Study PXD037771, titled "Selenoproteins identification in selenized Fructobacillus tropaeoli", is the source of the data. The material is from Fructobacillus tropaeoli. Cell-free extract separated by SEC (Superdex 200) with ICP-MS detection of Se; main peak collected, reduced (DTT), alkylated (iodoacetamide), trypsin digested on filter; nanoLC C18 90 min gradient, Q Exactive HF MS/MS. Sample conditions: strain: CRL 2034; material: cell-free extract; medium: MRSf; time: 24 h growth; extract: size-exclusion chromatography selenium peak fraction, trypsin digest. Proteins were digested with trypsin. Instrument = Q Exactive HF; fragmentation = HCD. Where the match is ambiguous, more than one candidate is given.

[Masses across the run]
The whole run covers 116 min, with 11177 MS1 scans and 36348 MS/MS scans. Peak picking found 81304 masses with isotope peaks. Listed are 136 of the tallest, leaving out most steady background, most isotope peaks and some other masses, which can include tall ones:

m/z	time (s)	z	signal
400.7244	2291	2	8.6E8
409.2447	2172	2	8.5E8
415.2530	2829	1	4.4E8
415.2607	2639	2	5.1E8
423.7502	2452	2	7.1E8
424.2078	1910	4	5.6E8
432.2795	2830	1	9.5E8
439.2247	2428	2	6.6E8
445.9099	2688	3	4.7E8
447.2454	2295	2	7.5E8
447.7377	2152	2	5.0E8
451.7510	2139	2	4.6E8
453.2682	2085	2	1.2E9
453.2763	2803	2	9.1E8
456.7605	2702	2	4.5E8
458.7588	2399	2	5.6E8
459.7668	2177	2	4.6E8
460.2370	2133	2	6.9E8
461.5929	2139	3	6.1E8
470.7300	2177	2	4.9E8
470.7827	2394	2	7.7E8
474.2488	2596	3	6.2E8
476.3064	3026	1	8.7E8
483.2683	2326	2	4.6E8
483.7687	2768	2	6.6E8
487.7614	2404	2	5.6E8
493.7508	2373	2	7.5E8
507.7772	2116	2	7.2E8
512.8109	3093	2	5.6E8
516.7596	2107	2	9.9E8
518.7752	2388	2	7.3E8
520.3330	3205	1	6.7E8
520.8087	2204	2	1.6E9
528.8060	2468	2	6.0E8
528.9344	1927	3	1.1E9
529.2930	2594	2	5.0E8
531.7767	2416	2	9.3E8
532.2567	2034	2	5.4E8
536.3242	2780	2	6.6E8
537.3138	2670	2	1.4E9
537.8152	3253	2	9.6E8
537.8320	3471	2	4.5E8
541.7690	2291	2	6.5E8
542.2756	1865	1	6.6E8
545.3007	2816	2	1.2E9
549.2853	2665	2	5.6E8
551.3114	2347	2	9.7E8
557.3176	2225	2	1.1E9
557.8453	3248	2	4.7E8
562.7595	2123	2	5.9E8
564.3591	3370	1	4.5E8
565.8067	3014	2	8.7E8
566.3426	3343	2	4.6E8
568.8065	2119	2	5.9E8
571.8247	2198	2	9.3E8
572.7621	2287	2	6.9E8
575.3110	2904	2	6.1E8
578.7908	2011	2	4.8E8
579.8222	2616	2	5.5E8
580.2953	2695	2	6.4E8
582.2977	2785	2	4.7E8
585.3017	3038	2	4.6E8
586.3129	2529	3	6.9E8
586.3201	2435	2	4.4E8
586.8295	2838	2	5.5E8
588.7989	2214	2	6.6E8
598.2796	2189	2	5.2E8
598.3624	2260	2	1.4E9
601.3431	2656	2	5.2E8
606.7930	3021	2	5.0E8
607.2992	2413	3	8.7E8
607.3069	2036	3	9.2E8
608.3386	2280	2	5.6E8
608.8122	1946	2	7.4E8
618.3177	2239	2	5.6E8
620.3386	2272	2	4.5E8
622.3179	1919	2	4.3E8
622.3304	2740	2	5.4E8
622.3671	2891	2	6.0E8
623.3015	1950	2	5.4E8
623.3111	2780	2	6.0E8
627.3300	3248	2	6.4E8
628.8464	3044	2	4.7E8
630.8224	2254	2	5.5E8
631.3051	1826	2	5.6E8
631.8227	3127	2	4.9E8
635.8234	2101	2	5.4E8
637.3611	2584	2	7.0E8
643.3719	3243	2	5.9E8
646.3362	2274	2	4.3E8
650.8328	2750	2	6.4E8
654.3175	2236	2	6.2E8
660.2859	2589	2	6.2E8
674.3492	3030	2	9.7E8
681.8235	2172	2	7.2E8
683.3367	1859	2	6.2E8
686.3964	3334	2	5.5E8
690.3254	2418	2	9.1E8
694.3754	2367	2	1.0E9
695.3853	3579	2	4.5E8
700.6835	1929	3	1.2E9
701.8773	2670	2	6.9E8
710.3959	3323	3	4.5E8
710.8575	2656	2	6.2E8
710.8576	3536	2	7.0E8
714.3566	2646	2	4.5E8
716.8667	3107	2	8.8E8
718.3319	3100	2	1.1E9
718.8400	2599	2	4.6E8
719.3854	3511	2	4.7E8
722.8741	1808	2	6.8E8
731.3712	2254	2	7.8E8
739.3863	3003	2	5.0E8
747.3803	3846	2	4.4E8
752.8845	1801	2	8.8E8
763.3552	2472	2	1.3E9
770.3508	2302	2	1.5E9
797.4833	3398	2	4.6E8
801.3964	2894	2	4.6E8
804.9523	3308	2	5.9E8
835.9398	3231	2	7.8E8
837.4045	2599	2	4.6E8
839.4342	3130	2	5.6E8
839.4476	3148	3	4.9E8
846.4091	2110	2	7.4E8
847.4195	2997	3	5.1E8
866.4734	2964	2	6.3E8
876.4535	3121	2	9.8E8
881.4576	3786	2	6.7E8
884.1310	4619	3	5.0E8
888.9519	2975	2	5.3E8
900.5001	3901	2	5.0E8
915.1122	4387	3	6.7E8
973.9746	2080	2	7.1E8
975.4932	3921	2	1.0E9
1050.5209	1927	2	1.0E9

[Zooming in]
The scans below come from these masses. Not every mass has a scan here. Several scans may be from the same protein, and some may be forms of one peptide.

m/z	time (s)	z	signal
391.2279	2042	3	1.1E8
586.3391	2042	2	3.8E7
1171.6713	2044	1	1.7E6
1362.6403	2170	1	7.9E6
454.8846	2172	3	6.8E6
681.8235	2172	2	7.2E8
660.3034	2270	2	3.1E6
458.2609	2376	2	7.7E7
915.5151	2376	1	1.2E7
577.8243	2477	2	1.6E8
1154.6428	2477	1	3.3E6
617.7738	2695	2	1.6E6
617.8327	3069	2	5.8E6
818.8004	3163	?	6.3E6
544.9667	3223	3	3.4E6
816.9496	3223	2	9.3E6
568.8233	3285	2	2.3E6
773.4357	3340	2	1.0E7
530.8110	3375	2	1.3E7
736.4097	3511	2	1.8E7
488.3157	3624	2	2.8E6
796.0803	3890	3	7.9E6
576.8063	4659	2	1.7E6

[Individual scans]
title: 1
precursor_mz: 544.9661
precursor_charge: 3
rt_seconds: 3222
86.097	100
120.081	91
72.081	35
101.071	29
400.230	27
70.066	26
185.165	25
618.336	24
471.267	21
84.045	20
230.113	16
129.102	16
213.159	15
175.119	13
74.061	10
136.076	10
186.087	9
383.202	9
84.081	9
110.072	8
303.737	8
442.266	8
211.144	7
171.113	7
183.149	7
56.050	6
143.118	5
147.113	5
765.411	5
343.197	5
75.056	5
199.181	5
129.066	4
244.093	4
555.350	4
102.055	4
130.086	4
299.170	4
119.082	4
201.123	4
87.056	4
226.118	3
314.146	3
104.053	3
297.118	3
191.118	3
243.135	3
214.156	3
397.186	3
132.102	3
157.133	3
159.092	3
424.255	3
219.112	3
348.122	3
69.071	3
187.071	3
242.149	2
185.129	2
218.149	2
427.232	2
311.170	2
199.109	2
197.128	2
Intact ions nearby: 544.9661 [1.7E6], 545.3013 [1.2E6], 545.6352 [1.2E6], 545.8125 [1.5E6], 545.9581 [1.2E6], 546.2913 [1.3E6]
Possible peptides:
1. IVTQIGQQFFAPQR, 99%
From: Folate family ECF transporter S component (FTRO_0080120, A0A3F3H4X2)
Marked peaks:
m/z 175.119: y1
m/z 400.230: y3
m/z 471.267: y4
m/z 618.336: y5
m/z 765.411: y6
m/z 383.202: y6²⁺
m/z 213.159: b2
m/z 442.266: b4
m/z 555.350: b5
m/z 424.255: b4-H2O
m/z 185.165: a2
m/z 143.118: internal-IG-CO
m/z 171.113: internal-IG
m/z 186.087: internal-GQ
m/z 191.118: internal-FA-CO
m/z 201.123: internal-VT
m/z 214.156: internal-QI-CO
m/z 219.112: internal-FA
m/z 226.118: internal-PQ
m/z 230.113: internal-TQ
m/z 242.149: internal-QI
m/z 299.170: internal-QIG
m/z 314.146: internal-GQQ
m/z 343.197: internal-TQI
m/z 427.232: internal-QIGQ
m/z 70.066: imm. P
m/z 72.081: imm. V
m/z 74.061: imm. T
m/z 84.045: imm. Q-NH3
m/z 86.097: imm. L/I
m/z 101.071: imm. Q
m/z 120.081: imm. F

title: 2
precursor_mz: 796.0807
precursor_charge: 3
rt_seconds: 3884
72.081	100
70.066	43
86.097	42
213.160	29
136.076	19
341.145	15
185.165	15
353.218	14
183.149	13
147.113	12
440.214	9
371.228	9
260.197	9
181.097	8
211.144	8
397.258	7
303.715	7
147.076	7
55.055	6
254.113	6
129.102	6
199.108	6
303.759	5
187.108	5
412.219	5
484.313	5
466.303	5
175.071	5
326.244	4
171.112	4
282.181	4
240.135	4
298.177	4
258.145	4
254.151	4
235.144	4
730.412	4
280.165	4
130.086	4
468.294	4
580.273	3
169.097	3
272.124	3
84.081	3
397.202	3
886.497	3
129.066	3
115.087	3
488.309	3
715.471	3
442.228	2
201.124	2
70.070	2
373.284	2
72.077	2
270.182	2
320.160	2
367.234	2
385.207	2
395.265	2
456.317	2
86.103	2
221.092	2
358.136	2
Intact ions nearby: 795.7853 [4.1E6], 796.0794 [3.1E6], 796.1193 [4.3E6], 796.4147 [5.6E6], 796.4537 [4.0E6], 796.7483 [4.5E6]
Possible peptides:
1. SSPLADSTNLAAAVSGTDLFAHLK, 90%
From: Na+/H+ antiporter NhaC/MleN (NhaC) (nhaC, A0A3F3HCS3)
Marked peaks:
m/z 147.113: y1
m/z 260.197: y2
m/z 397.258: y3
m/z 468.294: y4
m/z 175.071: b2
m/z 272.124: b3
m/z 385.207: b4
m/z 129.102: y1-H2O
m/z 130.086: y1-NH3
m/z 254.113: b3-H2O
m/z 147.076: a2
m/z 169.097: internal-VS-H2O
m/z 171.112: internal-AV
m/z 183.149: internal-PL-CO
m/z 187.108: internal-VS
m/z 211.144: internal-PL
m/z 240.135: internal-AVS-H2O
m/z 258.145: internal-AVS
m/z 280.165: internal-SPL-H2O
m/z 282.181: internal-PLA
m/z 298.177: internal-SPL
m/z 70.066: imm. P
m/z 72.081: imm. V
m/z 84.081: imm. K-NH3
m/z 86.097: imm. L/I

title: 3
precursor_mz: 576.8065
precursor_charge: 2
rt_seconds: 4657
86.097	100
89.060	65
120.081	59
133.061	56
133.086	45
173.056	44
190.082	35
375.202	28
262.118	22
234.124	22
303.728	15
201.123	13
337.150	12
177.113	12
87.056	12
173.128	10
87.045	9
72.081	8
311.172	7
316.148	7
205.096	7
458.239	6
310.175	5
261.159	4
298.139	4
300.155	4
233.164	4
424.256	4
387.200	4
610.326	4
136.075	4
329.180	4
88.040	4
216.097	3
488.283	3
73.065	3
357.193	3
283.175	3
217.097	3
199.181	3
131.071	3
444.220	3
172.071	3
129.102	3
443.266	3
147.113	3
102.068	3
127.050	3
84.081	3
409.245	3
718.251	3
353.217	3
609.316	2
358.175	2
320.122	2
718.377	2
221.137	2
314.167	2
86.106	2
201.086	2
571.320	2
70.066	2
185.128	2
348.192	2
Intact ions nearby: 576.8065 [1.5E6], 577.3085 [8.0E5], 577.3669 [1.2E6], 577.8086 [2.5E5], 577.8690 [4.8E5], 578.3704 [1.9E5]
Possible peptides:
1. NFLLGASLFGN, 99%
From: Late embryogenesis abundant protein (FTRO_0012200, A0A3F3GWU1)
Marked peaks:
m/z 133.061: y1
m/z 190.082: y2
m/z 337.150: y3
m/z 262.118: b2
m/z 375.202: b3
m/z 488.283: b4
m/z 172.071: y2-H2O
m/z 173.056: y2-NH3
m/z 320.122: y3-NH3
m/z 357.193: b3-H2O
m/z 358.175: b3-NH3
m/z 87.056: a1
m/z 234.124: a2
m/z 173.128: internal-SL-CO
m/z 201.123: internal-SL
m/z 205.096: internal-FG
m/z 216.097: internal-GAS
m/z 233.164: internal-FL-CO
m/z 261.159: internal-FL
m/z 329.180: internal-LGAS
m/z 348.192: internal-SLF
m/z 86.097: imm. L/I
m/z 120.081: imm. F

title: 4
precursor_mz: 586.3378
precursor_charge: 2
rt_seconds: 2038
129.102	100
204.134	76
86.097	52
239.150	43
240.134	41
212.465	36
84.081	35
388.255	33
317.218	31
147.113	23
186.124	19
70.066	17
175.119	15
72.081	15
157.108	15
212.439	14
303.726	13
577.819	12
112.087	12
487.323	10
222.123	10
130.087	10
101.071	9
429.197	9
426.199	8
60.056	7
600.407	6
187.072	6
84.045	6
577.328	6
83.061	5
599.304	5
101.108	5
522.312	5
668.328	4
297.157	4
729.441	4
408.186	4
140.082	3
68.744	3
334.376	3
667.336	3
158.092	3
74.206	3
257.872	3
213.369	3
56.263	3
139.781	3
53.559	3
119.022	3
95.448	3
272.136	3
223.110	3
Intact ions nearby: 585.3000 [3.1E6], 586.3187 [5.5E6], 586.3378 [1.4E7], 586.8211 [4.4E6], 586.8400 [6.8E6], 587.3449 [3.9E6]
Possible peptides:
1. QKGEELVALGK, 99%
From: Late embryogenesis abundant protein (FTRO_0012200, A0A3F3GWU1)
Marked peaks:
m/z 147.113: y1
m/z 204.134: y2
m/z 317.218: y3
m/z 388.255: y4
m/z 487.323: y5
m/z 600.407: y6
m/z 522.312: y10²⁺
m/z 129.102: y1-H2O
m/z 130.087: y1-NH3
m/z 186.124: y2-H2O
m/z 239.150: b2-H2O
m/z 240.134: b2-NH3
m/z 297.157: b3-NH3
m/z 426.199: b4-NH3
m/z 667.336: b6-H2O
m/z 668.328: b6-NH3
m/z 101.071: a1
m/z 577.328: p-H2O²⁺
m/z 577.819: p-NH3²⁺
m/z 187.072: internal-GE
m/z 429.197: internal-GEEL
m/z 72.081: imm. V
m/z 84.045: imm. E-H2O
m/z 84.081: imm. K-NH3
m/z 86.097: imm. L/I
m/z 101.108: imm. K

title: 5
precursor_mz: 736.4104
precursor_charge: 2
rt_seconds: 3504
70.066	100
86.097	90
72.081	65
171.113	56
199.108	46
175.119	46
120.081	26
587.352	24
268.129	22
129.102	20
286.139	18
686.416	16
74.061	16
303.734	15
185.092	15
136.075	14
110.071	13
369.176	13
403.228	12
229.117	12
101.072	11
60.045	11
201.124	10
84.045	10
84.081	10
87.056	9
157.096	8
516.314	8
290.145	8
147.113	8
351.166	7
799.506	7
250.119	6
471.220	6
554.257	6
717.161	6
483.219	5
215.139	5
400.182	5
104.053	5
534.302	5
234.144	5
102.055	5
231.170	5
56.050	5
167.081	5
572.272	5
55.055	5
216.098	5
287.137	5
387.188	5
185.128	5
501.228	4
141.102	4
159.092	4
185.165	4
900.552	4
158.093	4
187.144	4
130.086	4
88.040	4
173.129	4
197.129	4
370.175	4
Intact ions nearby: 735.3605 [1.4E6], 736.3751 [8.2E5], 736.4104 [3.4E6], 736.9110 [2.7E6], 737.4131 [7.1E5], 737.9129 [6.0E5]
Possible peptides:
1. TPSTNATLVALLDR, 99%
From: Na+/H+ antiporter NhaC/MleN (NhaC) (nhaC, A0A3F3HCS3)
Marked peaks:
m/z 175.119: y1
m/z 290.145: y2
m/z 403.228: y3
m/z 516.314: y4
m/z 587.352: y5
m/z 686.416: y6
m/z 799.506: y7
m/z 900.552: y8
m/z 199.108: b2
m/z 286.139: b3
m/z 387.188: b4
m/z 501.228: b5
m/z 572.272: b6
m/z 158.093: y1-NH3
m/z 268.129: b3-H2O
m/z 369.176: b4-H2O
m/z 483.219: b5-H2O
m/z 554.257: b6-H2O
m/z 74.061: a1
m/z 171.113: a2
m/z 157.096: internal-PS-CO
m/z 167.081: internal-PS-H2O
m/z 185.092: internal-PS
m/z 185.128: internal-AL
m/z 187.144: internal-TL-CO
m/z 197.129: internal-TL-H2O
m/z 201.124: internal-LD-CO
m/z 215.139: internal-TL
m/z 216.098: internal-TN
m/z 229.117: internal-LD
m/z 287.137: internal-TNA
m/z 400.182: internal-PSTN
m/z 471.220: internal-PSTNA
m/z 60.045: imm. S
m/z 70.066: imm. P
m/z 72.081: imm. V
m/z 86.097: imm. L/I
m/z 87.056: imm. N
m/z 88.040: imm. D

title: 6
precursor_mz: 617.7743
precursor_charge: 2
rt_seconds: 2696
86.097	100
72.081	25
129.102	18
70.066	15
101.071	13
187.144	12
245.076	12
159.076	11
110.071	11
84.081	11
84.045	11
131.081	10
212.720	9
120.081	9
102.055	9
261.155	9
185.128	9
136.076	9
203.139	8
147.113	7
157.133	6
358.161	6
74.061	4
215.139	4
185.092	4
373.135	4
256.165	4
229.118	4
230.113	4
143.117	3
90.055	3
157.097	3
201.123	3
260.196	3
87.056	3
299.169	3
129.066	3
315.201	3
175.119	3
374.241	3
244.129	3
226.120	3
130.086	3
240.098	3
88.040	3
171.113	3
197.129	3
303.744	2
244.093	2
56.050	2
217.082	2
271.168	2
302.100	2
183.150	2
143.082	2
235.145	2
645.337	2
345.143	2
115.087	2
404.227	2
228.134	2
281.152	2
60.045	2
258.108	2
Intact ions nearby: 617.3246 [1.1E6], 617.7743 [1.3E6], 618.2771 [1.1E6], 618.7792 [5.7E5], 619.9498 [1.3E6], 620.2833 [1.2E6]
Possible peptides:
1. SAADDSLDEQLA, 40%
From: Late embryogenesis abundant protein (FTRO_0012200, A0A3F3GWU1), if the peptide is right
Marked peaks:
m/z 90.055: y1
m/z 203.139: y2
m/z 159.076: b2
m/z 230.113: b3
m/z 345.143: b4
m/z 185.128: y2-H2O
m/z 60.045: a1
m/z 131.081: a2
m/z 258.108: internal-AAD
m/z 302.100: internal-ADD
m/z 358.161: internal-LDE
m/z 373.135: internal-DEQ
m/z 84.045: imm. E-H2O
m/z 86.097: imm. L/I
m/z 88.040: imm. D
m/z 101.071: imm. Q
m/z 102.055: imm. E

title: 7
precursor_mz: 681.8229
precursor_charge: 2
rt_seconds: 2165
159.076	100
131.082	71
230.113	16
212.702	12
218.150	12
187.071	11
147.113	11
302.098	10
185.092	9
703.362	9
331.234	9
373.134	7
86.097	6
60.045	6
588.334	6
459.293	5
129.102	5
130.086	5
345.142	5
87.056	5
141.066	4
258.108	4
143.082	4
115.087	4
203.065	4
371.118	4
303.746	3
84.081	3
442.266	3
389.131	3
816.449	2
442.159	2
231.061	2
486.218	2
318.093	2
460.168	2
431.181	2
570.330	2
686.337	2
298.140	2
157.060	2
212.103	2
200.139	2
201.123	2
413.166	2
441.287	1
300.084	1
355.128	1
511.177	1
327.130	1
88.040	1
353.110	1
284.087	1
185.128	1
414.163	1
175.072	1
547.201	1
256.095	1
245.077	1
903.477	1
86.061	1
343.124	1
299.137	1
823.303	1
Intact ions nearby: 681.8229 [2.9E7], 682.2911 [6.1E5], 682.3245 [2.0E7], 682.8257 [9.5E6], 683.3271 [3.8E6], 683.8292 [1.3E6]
Possible peptides:
1. SAADDSLDEQLAK, 99%
From: Late embryogenesis abundant protein (FTRO_0012200, A0A3F3GWU1)
Marked peaks:
m/z 147.113: y1
m/z 218.150: y2
m/z 331.234: y3
m/z 459.293: y4
m/z 588.334: y5
m/z 703.362: y6
m/z 816.449: y7
m/z 903.477: y8
m/z 159.076: b2
m/z 230.113: b3
m/z 345.142: b4
m/z 460.168: b5
m/z 547.201: b6
m/z 129.102: y1-H2O
m/z 130.086: y1-NH3
m/z 200.139: y2-H2O
m/z 201.123: y2-NH3
m/z 442.266: y4-NH3
m/z 570.330: y5-H2O
m/z 686.337: y6-NH3
m/z 141.066: b2-H2O
m/z 212.103: b3-H2O
m/z 327.130: b4-H2O
m/z 442.159: b5-H2O
m/z 60.045: a1
m/z 131.082: a2
m/z 115.087: internal-AA-CO
m/z 143.082: internal-AA
m/z 175.072: internal-DS-CO
m/z 185.128: internal-LA
m/z 187.071: internal-AD
m/z 203.065: internal-DS
m/z 231.061: internal-DD
m/z 245.077: internal-DE
m/z 258.108: internal-EQ
m/z 300.084: internal-DDS-H2O
m/z 302.098: internal-ADD
m/z 318.093: internal-DDS
m/z 373.134: internal-DEQ
m/z 389.131: internal-ADDS
m/z 431.181: internal-DDSL
m/z 486.218: internal-LDEQ
m/z 84.081: imm. K-NH3
m/z 86.097: imm. L/I
m/z 88.040: imm. D

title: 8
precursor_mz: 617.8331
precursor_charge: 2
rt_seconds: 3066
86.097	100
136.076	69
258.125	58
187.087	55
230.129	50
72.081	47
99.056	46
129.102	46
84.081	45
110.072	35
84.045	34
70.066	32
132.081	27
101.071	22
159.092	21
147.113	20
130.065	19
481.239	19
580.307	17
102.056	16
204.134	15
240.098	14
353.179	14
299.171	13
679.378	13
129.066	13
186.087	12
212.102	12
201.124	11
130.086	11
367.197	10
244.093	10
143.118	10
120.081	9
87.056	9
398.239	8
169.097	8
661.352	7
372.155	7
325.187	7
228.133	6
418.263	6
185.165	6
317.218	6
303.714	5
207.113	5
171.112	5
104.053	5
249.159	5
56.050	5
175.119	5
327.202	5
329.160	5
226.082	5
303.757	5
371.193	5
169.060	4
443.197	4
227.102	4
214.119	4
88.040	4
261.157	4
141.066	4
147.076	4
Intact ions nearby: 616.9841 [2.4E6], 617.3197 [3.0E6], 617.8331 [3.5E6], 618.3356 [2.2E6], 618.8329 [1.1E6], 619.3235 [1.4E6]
Possible peptides:
1. AWANLVVNGYK, 99%
From: Na+/H+ antiporter NhaC/MleN (NhaC) (nhaC, A0A3F3HCS3)
Marked peaks:
m/z 147.113: y1
m/z 367.197: y3
m/z 481.239: y4
m/z 580.307: y5
m/z 679.378: y6
m/z 258.125: b2
m/z 329.160: b3
m/z 129.102: y1-H2O
m/z 130.086: y1-NH3
m/z 230.129: a2
m/z 186.087: internal-AN
m/z 214.119: internal-VN
m/z 228.133: internal-NL
m/z 299.171: internal-ANL
m/z 327.202: internal-NLV
m/z 398.239: internal-ANLV
m/z 72.081: imm. V
m/z 84.081: imm. K-NH3
m/z 86.097: imm. L/I
m/z 87.056: imm. N
m/z 136.076: imm. Y
m/z 159.092: imm. W

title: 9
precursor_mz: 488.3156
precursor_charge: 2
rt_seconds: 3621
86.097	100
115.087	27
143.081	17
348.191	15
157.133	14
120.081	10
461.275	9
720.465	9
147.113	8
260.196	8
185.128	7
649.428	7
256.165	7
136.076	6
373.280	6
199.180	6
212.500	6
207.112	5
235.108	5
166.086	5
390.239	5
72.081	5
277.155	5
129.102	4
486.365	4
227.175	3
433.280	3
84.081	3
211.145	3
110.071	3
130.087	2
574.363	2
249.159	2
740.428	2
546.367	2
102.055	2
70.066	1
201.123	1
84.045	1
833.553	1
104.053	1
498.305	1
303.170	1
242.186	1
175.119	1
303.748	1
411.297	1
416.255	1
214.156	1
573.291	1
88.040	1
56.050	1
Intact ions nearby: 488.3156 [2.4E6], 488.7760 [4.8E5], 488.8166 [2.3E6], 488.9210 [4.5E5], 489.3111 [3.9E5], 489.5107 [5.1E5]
Possible peptides:
1. AALAYLLLK, 99%
From: Late embryogenesis abundant protein (FTRO_0012200, A0A3F3GWU1)
Marked peaks:
m/z 147.113: y1
m/z 260.196: y2
m/z 373.280: y3
m/z 486.365: y4
m/z 649.428: y5
m/z 720.465: y6
m/z 833.553: y7
m/z 143.081: b2
m/z 256.165: b3
m/z 129.102: y1-H2O
m/z 130.087: y1-NH3
m/z 242.186: y2-H2O
m/z 115.087: a2
m/z 157.133: internal-AL-CO
m/z 185.128: internal-AL
m/z 199.180: internal-LL-CO
m/z 207.112: internal-AY-CO
m/z 227.175: internal-LL
m/z 235.108: internal-AY
m/z 249.159: internal-YL-CO
m/z 277.155: internal-YL
m/z 348.191: internal-LAY
m/z 390.239: internal-YLL
m/z 461.275: internal-LAYL
m/z 84.081: imm. K-NH3
m/z 86.097: imm. L/I
m/z 136.076: imm. Y

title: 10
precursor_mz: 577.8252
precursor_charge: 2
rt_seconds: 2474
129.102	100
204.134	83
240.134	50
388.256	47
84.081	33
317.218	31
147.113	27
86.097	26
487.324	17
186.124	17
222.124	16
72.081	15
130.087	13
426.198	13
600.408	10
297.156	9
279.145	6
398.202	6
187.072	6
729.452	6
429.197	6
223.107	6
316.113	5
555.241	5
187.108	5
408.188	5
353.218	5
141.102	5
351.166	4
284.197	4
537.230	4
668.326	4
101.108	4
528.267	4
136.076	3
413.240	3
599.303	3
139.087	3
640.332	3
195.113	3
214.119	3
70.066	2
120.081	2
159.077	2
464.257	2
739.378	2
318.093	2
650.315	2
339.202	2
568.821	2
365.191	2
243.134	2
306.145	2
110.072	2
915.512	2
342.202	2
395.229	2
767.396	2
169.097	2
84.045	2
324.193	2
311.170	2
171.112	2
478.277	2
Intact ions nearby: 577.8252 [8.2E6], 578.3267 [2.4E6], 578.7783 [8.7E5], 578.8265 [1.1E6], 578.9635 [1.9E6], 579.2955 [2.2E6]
Compared with scan 4, this peptide measures about 17.03 Da lighter. Shared peaks include scan 4's y1, y2, y3, y4, y5 and y6.
Possible peptides:
1. [Gln->pyro-Glu]-QKGEELVALGK, 99%
From: Late embryogenesis abundant protein (FTRO_0012200, A0A3F3GWU1)
Marked peaks:
m/z 147.113: y1
m/z 204.134: y2
m/z 317.218: y3
m/z 388.256: y4
m/z 487.324: y5
m/z 600.408: y6
m/z 729.452: y7
m/z 915.512: y9
m/z 240.134: b2
m/z 297.156: b3
m/z 426.198: b4
m/z 555.241: b5
m/z 668.326: b6
m/z 767.396: b7
m/z 129.102: y1-H2O
m/z 130.087: y1-NH3
m/z 186.124: y2-H2O
m/z 187.108: y2-NH3
m/z 222.124: b2-H2O
m/z 223.107: b2-NH3
m/z 279.145: b3-H2O
m/z 408.188: b4-H2O
m/z 537.230: b5-H2O
m/z 650.315: b6-H2O
m/z 84.045: a1
m/z 398.202: a4
m/z 640.332: a6
m/z 568.821: p-H2O²⁺
m/z 159.077: internal-GE-CO
m/z 171.112: internal-VA
m/z 187.072: internal-GE
m/z 243.134: internal-EL
m/z 284.197: internal-LVA
m/z 316.113: internal-GEE
m/z 324.193: internal-ELV-H2O
m/z 342.202: internal-ELV
m/z 413.240: internal-ELVA
m/z 429.197: internal-GEEL
m/z 72.081: imm. V
m/z 84.081: imm. K-NH3
m/z 86.097: imm. L/I
m/z 101.108: imm. K

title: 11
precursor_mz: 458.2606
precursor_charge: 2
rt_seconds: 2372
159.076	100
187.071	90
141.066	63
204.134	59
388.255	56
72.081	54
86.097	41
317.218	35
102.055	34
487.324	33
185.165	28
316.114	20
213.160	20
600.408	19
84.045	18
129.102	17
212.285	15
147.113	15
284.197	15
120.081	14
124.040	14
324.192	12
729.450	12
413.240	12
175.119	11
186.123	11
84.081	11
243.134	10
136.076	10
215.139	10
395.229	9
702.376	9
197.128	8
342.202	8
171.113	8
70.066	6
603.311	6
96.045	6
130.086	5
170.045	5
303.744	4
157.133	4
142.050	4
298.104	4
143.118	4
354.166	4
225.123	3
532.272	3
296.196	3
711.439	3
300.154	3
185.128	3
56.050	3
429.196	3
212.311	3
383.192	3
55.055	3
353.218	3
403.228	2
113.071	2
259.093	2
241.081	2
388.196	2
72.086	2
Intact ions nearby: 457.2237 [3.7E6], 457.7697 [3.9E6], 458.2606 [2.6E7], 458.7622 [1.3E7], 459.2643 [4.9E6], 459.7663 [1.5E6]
Relative to scan 4, the neutral mass is about 256.15 Da lighter. Recurring here: that scan's y1, y2, y3, y4, y5 and y6.
Possible peptides:
1. GEELVALGK, 99%
From: Late embryogenesis abundant protein (FTRO_0012200, A0A3F3GWU1)
Marked peaks:
m/z 147.113: y1
m/z 204.134: y2
m/z 317.218: y3
m/z 388.255: y4
m/z 487.324: y5
m/z 600.408: y6
m/z 729.450: y7
m/z 187.071: b2
m/z 316.114: b3
m/z 429.196: b4
m/z 129.102: y1-H2O
m/z 130.086: y1-NH3
m/z 186.123: y2-H2O
m/z 711.439: y7-H2O
m/z 298.104: b3-H2O
m/z 159.076: a2
m/z 143.118: internal-VA-CO
m/z 157.133: internal-AL-CO
m/z 171.113: internal-VA
m/z 185.128: internal-AL
m/z 215.139: internal-EL-CO
m/z 225.123: internal-EL-H2O
m/z 241.081: internal-EE-H2O
m/z 243.134: internal-EL
m/z 259.093: internal-EE
m/z 284.197: internal-LVA
m/z 324.192: internal-ELV-H2O
m/z 342.202: internal-ELV
m/z 413.240: internal-ELVA
m/z 72.081: imm. V
m/z 84.045: imm. E-H2O
m/z 84.081: imm. K-NH3
m/z 86.097: imm. L/I
m/z 102.055: imm. E
Probable co-eluting peptide: VLVAEIDR, charge 2, m/z 457.77; its peaks: y1 175.119, b2 213.160, y3 403.228, y4 532.272, y5 603.311, y6 702.376

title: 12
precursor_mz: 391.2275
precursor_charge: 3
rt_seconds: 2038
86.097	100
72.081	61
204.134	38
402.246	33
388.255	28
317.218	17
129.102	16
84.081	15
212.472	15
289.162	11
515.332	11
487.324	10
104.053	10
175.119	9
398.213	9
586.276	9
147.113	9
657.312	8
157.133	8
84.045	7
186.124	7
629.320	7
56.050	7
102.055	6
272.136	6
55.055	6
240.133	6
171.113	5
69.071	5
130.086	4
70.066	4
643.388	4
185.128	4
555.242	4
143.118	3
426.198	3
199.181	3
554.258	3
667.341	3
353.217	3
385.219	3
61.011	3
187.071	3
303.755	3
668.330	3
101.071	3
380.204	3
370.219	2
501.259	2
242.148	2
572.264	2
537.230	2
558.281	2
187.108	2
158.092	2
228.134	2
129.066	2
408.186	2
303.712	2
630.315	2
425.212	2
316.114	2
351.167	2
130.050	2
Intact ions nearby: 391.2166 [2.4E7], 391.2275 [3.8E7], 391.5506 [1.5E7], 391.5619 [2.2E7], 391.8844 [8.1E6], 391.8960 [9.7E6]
The same neutral mass as scan 4, in a different charge state and at about the same time. The peaks in common include that scan's y1, y2, y3, y4 and y5.
Possible peptides:
1. QKGEELVALGK, 99%
From: Late embryogenesis abundant protein (FTRO_0012200, A0A3F3GWU1)
Marked peaks:
m/z 147.113: y1
m/z 204.134: y2
m/z 317.218: y3
m/z 388.255: y4
m/z 487.324: y5
m/z 572.264: b5
m/z 129.102: y1-H2O
m/z 130.086: y1-NH3
m/z 186.124: y2-H2O
m/z 187.108: y2-NH3
m/z 240.133: b2-NH3
m/z 425.212: b4-H2O
m/z 426.198: b4-NH3
m/z 554.258: b5-H2O
m/z 555.242: b5-NH3
m/z 667.341: b6-H2O
m/z 668.330: b6-NH3
m/z 101.071: a1
m/z 385.219: p-H2O³⁺
m/z 143.118: internal-VA-CO
m/z 157.133: internal-AL-CO
m/z 171.113: internal-VA
m/z 185.128: internal-AL
m/z 187.071: internal-GE
m/z 242.148: internal-ALG
m/z 316.114: internal-GEE
m/z 72.081: imm. V
m/z 84.045: imm. E-H2O
m/z 84.081: imm. K-NH3
m/z 86.097: imm. L/I
m/z 102.055: imm. E
Probable co-eluting peptide: RPGSMGAIINR, charge 3, m/z 391.22; its peaks: y1 175.119, y2 289.162, b4 398.213, y3 402.246, y4 515.332, b6 586.276, y6 643.388, b7 657.312

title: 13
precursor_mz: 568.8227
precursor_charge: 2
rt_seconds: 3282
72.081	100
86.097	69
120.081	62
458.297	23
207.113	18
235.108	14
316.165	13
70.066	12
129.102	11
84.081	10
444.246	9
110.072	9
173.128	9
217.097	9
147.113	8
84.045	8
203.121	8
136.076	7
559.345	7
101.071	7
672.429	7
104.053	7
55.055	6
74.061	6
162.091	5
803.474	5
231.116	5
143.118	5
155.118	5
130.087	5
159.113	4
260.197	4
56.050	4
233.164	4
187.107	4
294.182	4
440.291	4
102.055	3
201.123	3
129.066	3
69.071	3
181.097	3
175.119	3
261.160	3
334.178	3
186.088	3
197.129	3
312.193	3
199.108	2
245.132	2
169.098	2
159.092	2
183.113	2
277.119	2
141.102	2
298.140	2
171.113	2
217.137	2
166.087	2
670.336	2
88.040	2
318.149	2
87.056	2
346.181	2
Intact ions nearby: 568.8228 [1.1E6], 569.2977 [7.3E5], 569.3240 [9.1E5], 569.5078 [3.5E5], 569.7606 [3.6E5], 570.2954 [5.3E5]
Possible peptides:
1. FSVMLTPTIK, 99%
From: Folate family ECF transporter S component (FTRO_0080120, A0A3F3H4X2)
Marked peaks:
m/z 147.113: y1
m/z 260.197: y2
m/z 458.297: y4
m/z 559.345: y5
m/z 672.429: y6
m/z 803.474: y7
m/z 235.108: b2
m/z 334.178: b3
m/z 129.102: y1-H2O
m/z 130.087: y1-NH3
m/z 440.291: y4-H2O
m/z 217.097: b2-H2O
m/z 316.165: b3-H2O
m/z 207.113: a2
m/z 159.113: internal-SV-CO
m/z 169.098: internal-SV-H2O
m/z 171.113: internal-TP-CO
m/z 181.097: internal-TP-H2O
m/z 187.107: internal-SV
m/z 199.108: internal-TP
m/z 203.121: internal-VM-CO
m/z 217.137: internal-ML-CO
m/z 231.116: internal-VM
m/z 245.132: internal-ML
m/z 294.182: internal-LTP-H2O
m/z 312.193: internal-LTP
m/z 318.149: internal-SVM
m/z 346.181: internal-MLT
m/z 70.066: imm. P
m/z 72.081: imm. V
m/z 74.061: imm. T
m/z 84.081: imm. K-NH3
m/z 86.097: imm. L/I
m/z 104.053: imm. M
m/z 120.081: imm. F

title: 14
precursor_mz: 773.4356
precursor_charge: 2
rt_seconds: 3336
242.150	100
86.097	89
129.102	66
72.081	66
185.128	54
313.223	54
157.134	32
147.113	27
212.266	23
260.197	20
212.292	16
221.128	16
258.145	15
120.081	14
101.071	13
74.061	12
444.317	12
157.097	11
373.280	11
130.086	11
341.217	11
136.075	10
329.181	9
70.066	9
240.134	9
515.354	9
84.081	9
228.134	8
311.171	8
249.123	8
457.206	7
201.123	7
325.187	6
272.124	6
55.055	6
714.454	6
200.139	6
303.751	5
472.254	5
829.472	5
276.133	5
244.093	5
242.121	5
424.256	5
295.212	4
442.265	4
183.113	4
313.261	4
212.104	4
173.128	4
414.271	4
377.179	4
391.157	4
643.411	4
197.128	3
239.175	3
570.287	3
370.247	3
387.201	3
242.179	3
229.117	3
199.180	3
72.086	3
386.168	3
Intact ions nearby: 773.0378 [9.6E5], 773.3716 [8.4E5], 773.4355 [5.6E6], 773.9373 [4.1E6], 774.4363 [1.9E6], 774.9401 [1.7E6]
Possible peptides:
1. LAGVTFQDAQAALIK, 99%
From: Na+/H+ antiporter NhaC/MleN (NhaC) (nhaC, A0A3F3HCS3)
Marked peaks:
m/z 147.113: y1
m/z 260.197: y2
m/z 373.280: y3
m/z 444.317: y4
m/z 515.354: y5
m/z 643.411: y6
m/z 714.454: y7
m/z 829.472: y8
m/z 185.128: b2
m/z 242.150: b3
m/z 341.217: b4
m/z 442.265: b5
m/z 129.102: y1-H2O
m/z 130.086: y1-NH3
m/z 424.256: b5-H2O
m/z 157.134: a2
m/z 313.223: a4
m/z 414.271: a5
m/z 157.097: internal-GV
m/z 173.128: internal-VT-CO
m/z 183.113: internal-VT-H2O
m/z 201.123: internal-VT
m/z 221.128: internal-TF-CO
m/z 228.134: internal-AGV
m/z 240.134: internal-GVT-H2O
m/z 244.093: internal-QD
m/z 249.123: internal-TF
m/z 258.145: internal-GVT
m/z 276.133: internal-FQ
m/z 329.181: internal-AGVT
m/z 377.179: internal-TFQ
m/z 386.168: internal-DAQA
m/z 72.081: imm. V
m/z 74.061: imm. T
m/z 84.081: imm. K-NH3
m/z 86.097: imm. L/I
m/z 101.071: imm. Q
m/z 120.081: imm. F

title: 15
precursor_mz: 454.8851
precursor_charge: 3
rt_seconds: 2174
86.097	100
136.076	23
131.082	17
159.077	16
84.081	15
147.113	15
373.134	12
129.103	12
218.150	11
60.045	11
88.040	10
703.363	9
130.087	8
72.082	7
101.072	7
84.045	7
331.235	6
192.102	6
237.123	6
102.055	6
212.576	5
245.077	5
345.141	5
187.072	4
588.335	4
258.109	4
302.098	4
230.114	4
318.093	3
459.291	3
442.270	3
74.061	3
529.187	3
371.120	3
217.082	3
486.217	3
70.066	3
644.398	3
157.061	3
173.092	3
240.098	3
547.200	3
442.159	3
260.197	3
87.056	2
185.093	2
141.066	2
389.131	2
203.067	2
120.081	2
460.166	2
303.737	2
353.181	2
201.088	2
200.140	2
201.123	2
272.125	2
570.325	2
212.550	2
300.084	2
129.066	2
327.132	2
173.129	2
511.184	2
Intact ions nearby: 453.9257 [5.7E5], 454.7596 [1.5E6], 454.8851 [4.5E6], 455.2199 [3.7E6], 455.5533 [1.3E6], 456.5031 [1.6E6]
Same neutral mass as scan 7, in a different charge state and at about the same time. Recurring here: that scan's b5, b6, y1, y2, y3, y4, y5 and y6.
Possible peptides:
1. SAADDSLDEQLAK, 99%
From: Late embryogenesis abundant protein (FTRO_0012200, A0A3F3GWU1)
Marked peaks:
m/z 147.113: y1
m/z 74.061: y1²⁺
m/z 218.150: y2
m/z 331.235: y3
m/z 459.291: y4
m/z 588.335: y5
m/z 703.363: y6
m/z 159.077: b2
m/z 230.114: b3
m/z 345.141: b4
m/z 460.166: b5
m/z 547.200: b6
m/z 129.103: y1-H2O
m/z 130.087: y1-NH3
m/z 200.140: y2-H2O
m/z 201.123: y2-NH3
m/z 442.270: y4-NH3
m/z 570.325: y5-H2O
m/z 141.066: b2-H2O
m/z 327.132: b4-H2O
m/z 442.159: b5-H2O
m/z 529.187: b6-H2O
m/z 60.045: a1
m/z 131.082: a2
m/z 187.072: internal-AD
m/z 203.067: internal-DS
m/z 217.082: internal-DE-CO
m/z 240.098: internal-EQ-H2O
m/z 245.077: internal-DE
m/z 258.109: internal-EQ
m/z 300.084: internal-DDS-H2O
m/z 302.098: internal-ADD
m/z 318.093: internal-DDS
m/z 373.134: internal-DEQ
m/z 389.131: internal-ADDS
m/z 486.217: internal-LDEQ
m/z 84.045: imm. E-H2O
m/z 84.081: imm. K-NH3
m/z 86.097: imm. L/I
m/z 88.040: imm. D
m/z 101.072: imm. Q
m/z 102.055: imm. E

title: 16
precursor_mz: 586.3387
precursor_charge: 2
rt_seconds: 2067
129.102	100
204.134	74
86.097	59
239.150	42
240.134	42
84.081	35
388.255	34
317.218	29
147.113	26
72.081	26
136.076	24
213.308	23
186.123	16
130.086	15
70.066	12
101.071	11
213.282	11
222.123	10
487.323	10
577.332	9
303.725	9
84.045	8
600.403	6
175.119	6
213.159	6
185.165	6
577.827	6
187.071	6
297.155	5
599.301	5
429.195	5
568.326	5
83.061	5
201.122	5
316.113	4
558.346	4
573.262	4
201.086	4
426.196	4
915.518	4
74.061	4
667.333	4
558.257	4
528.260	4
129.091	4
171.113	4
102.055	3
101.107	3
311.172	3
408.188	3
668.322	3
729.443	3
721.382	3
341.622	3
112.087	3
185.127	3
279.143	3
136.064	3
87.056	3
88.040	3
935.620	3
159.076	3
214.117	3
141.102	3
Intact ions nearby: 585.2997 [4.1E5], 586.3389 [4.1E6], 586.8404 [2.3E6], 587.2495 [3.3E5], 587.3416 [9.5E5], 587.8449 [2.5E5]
Same precursor as scan 4 and at about the same time. Recurring here: scan 4's y1, y2, y3, y4, y5 and y6.
Possible peptides:
1. QKGEELVALGK, 99%
From: Late embryogenesis abundant protein (FTRO_0012200, A0A3F3GWU1)
Marked peaks:
m/z 147.113: y1
m/z 204.134: y2
m/z 317.218: y3
m/z 388.255: y4
m/z 487.323: y5
m/z 600.403: y6
m/z 729.443: y7
m/z 915.518: y9
m/z 129.102: y1-H2O
m/z 130.086: y1-NH3
m/z 186.123: y2-H2O
m/z 239.150: b2-H2O
m/z 240.134: b2-NH3
m/z 297.155: b3-NH3
m/z 426.196: b4-NH3
m/z 668.322: b6-NH3
m/z 101.071: a1
m/z 577.332: p-H2O²⁺
m/z 577.827: p-NH3²⁺
m/z 159.076: internal-GE-CO
m/z 171.113: internal-VA
m/z 185.127: internal-AL
m/z 185.165: internal-LV-CO
m/z 187.071: internal-GE
m/z 213.159: internal-LV
m/z 316.113: internal-GEE
m/z 429.195: internal-GEEL
m/z 72.081: imm. V
m/z 84.045: imm. E-H2O
m/z 84.081: imm. K-NH3
m/z 86.097: imm. L/I
m/z 101.107: imm. K
m/z 102.055: imm. E

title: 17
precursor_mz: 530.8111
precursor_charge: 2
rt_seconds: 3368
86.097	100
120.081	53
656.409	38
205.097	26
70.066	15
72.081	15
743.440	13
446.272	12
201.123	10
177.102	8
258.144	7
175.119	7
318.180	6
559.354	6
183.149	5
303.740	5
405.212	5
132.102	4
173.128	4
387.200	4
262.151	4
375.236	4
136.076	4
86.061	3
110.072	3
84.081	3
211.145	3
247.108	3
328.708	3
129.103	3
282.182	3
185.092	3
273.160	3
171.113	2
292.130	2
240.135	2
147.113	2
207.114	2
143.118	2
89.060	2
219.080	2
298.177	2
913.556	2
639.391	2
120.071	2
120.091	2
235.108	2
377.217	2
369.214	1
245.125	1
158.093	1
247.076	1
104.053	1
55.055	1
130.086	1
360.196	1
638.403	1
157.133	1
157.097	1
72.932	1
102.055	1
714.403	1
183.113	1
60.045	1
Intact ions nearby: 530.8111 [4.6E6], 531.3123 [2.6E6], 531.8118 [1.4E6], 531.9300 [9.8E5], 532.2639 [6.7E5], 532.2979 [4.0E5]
Possible peptides:
1. FGLSPLALSR, 99%
From: Na+/H+ antiporter NhaC/MleN (NhaC) (nhaC, A0A3F3HCS3)
Marked peaks:
m/z 175.119: y1
m/z 262.151: y2
m/z 375.236: y3
m/z 446.272: y4
m/z 559.354: y5
m/z 656.409: y6
m/z 328.708: y6²⁺
m/z 743.440: y7
m/z 205.097: b2
m/z 318.180: b3
m/z 405.212: b4
m/z 158.093: y1-NH3
m/z 245.125: y2-NH3
m/z 638.403: y6-H2O
m/z 387.200: b4-H2O
m/z 177.102: a2
m/z 377.217: a4
m/z 143.118: internal-GL-CO
m/z 157.097: internal-SP-CO
m/z 171.113: internal-GL
m/z 173.128: internal-LS-CO
m/z 183.113: internal-LS-H2O
m/z 183.149: internal-PL-CO
m/z 185.092: internal-SP
m/z 201.123: internal-LS
m/z 211.145: internal-PL
m/z 240.135: internal-GLS-H2O
m/z 258.144: internal-GLS
m/z 282.182: internal-PLA
m/z 298.177: internal-LSP
m/z 369.214: internal-SPLA
m/z 60.045: imm. S
m/z 70.066: imm. P
m/z 86.097: imm. L/I
m/z 120.081: imm. F

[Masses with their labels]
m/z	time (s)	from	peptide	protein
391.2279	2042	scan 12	QKGEELVALGK	Late embryogenesis abundant protein (A0A3F3GWU1)
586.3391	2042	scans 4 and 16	QKGEELVALGK	Late embryogenesis abundant protein (A0A3F3GWU1)
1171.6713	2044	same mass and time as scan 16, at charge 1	QKGEELVALGK	Late embryogenesis abundant protein (A0A3F3GWU1)
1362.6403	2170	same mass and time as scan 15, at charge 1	SAADDSLDEQLAK	Late embryogenesis abundant protein (A0A3F3GWU1)
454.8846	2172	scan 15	SAADDSLDEQLAK	Late embryogenesis abundant protein (A0A3F3GWU1)
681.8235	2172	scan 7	SAADDSLDEQLAK	Late embryogenesis abundant protein (A0A3F3GWU1)
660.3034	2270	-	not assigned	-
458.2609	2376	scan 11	GEELVALGK	Late embryogenesis abundant protein (A0A3F3GWU1)
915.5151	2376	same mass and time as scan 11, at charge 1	GEELVALGK	Late embryogenesis abundant protein (A0A3F3GWU1)
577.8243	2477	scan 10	[Gln->pyro-Glu]-QKGEELVALGK	Late embryogenesis abundant protein (A0A3F3GWU1)
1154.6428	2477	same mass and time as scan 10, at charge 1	[Gln->pyro-Glu]-QKGEELVALGK	Late embryogenesis abundant protein (A0A3F3GWU1)
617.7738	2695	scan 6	SAADDSLDEQLA (only a guess)	Late embryogenesis abundant protein (A0A3F3GWU1), if the peptide is right
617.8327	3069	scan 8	AWANLVVNGYK	nhaC
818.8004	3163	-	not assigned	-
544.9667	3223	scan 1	IVTQIGQQFFAPQR	Folate family ECF transporter S component (A0A3F3H4X2)
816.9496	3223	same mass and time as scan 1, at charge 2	IVTQIGQQFFAPQR	Folate family ECF transporter S component (A0A3F3H4X2)
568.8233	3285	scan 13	FSVMLTPTIK	Folate family ECF transporter S component (A0A3F3H4X2)
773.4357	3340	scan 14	LAGVTFQDAQAALIK	nhaC
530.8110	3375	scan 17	FGLSPLALSR	nhaC
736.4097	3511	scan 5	TPSTNATLVALLDR	nhaC
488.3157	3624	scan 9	AALAYLLLK	Late embryogenesis abundant protein (A0A3F3GWU1)
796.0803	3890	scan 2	SSPLADSTNLAAAVSGTDLFAHLK	nhaC
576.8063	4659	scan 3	NFLLGASLFGN	Late embryogenesis abundant protein (A0A3F3GWU1)

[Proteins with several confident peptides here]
- Scans 1 and 13: 2 peptides of Folate family ECF transporter S component (FTRO_0080120, A0A3F3H4X2). These scans cover residues 36-45 and 182-195 of its 208 residues.
- Scans 2, 5, 8, 14 and 17: 5 peptides of Na+/H+ antiporter NhaC/MleN (NhaC) (nhaC, A0A3F3HCS3). These scans cover residues 49-63, 164-187, 275-299 and 381-390 of its 457 residues.
- Scans 3, 4, 7, 9, 10, 11, 12, 15 and 16: 5 peptides of Late embryogenesis abundant protein (FTRO_0012200, A0A3F3GWU1). These scans cover residues 3-22, 43-53 and 83-95 of its 106 residues. Scan 6 may belong here too.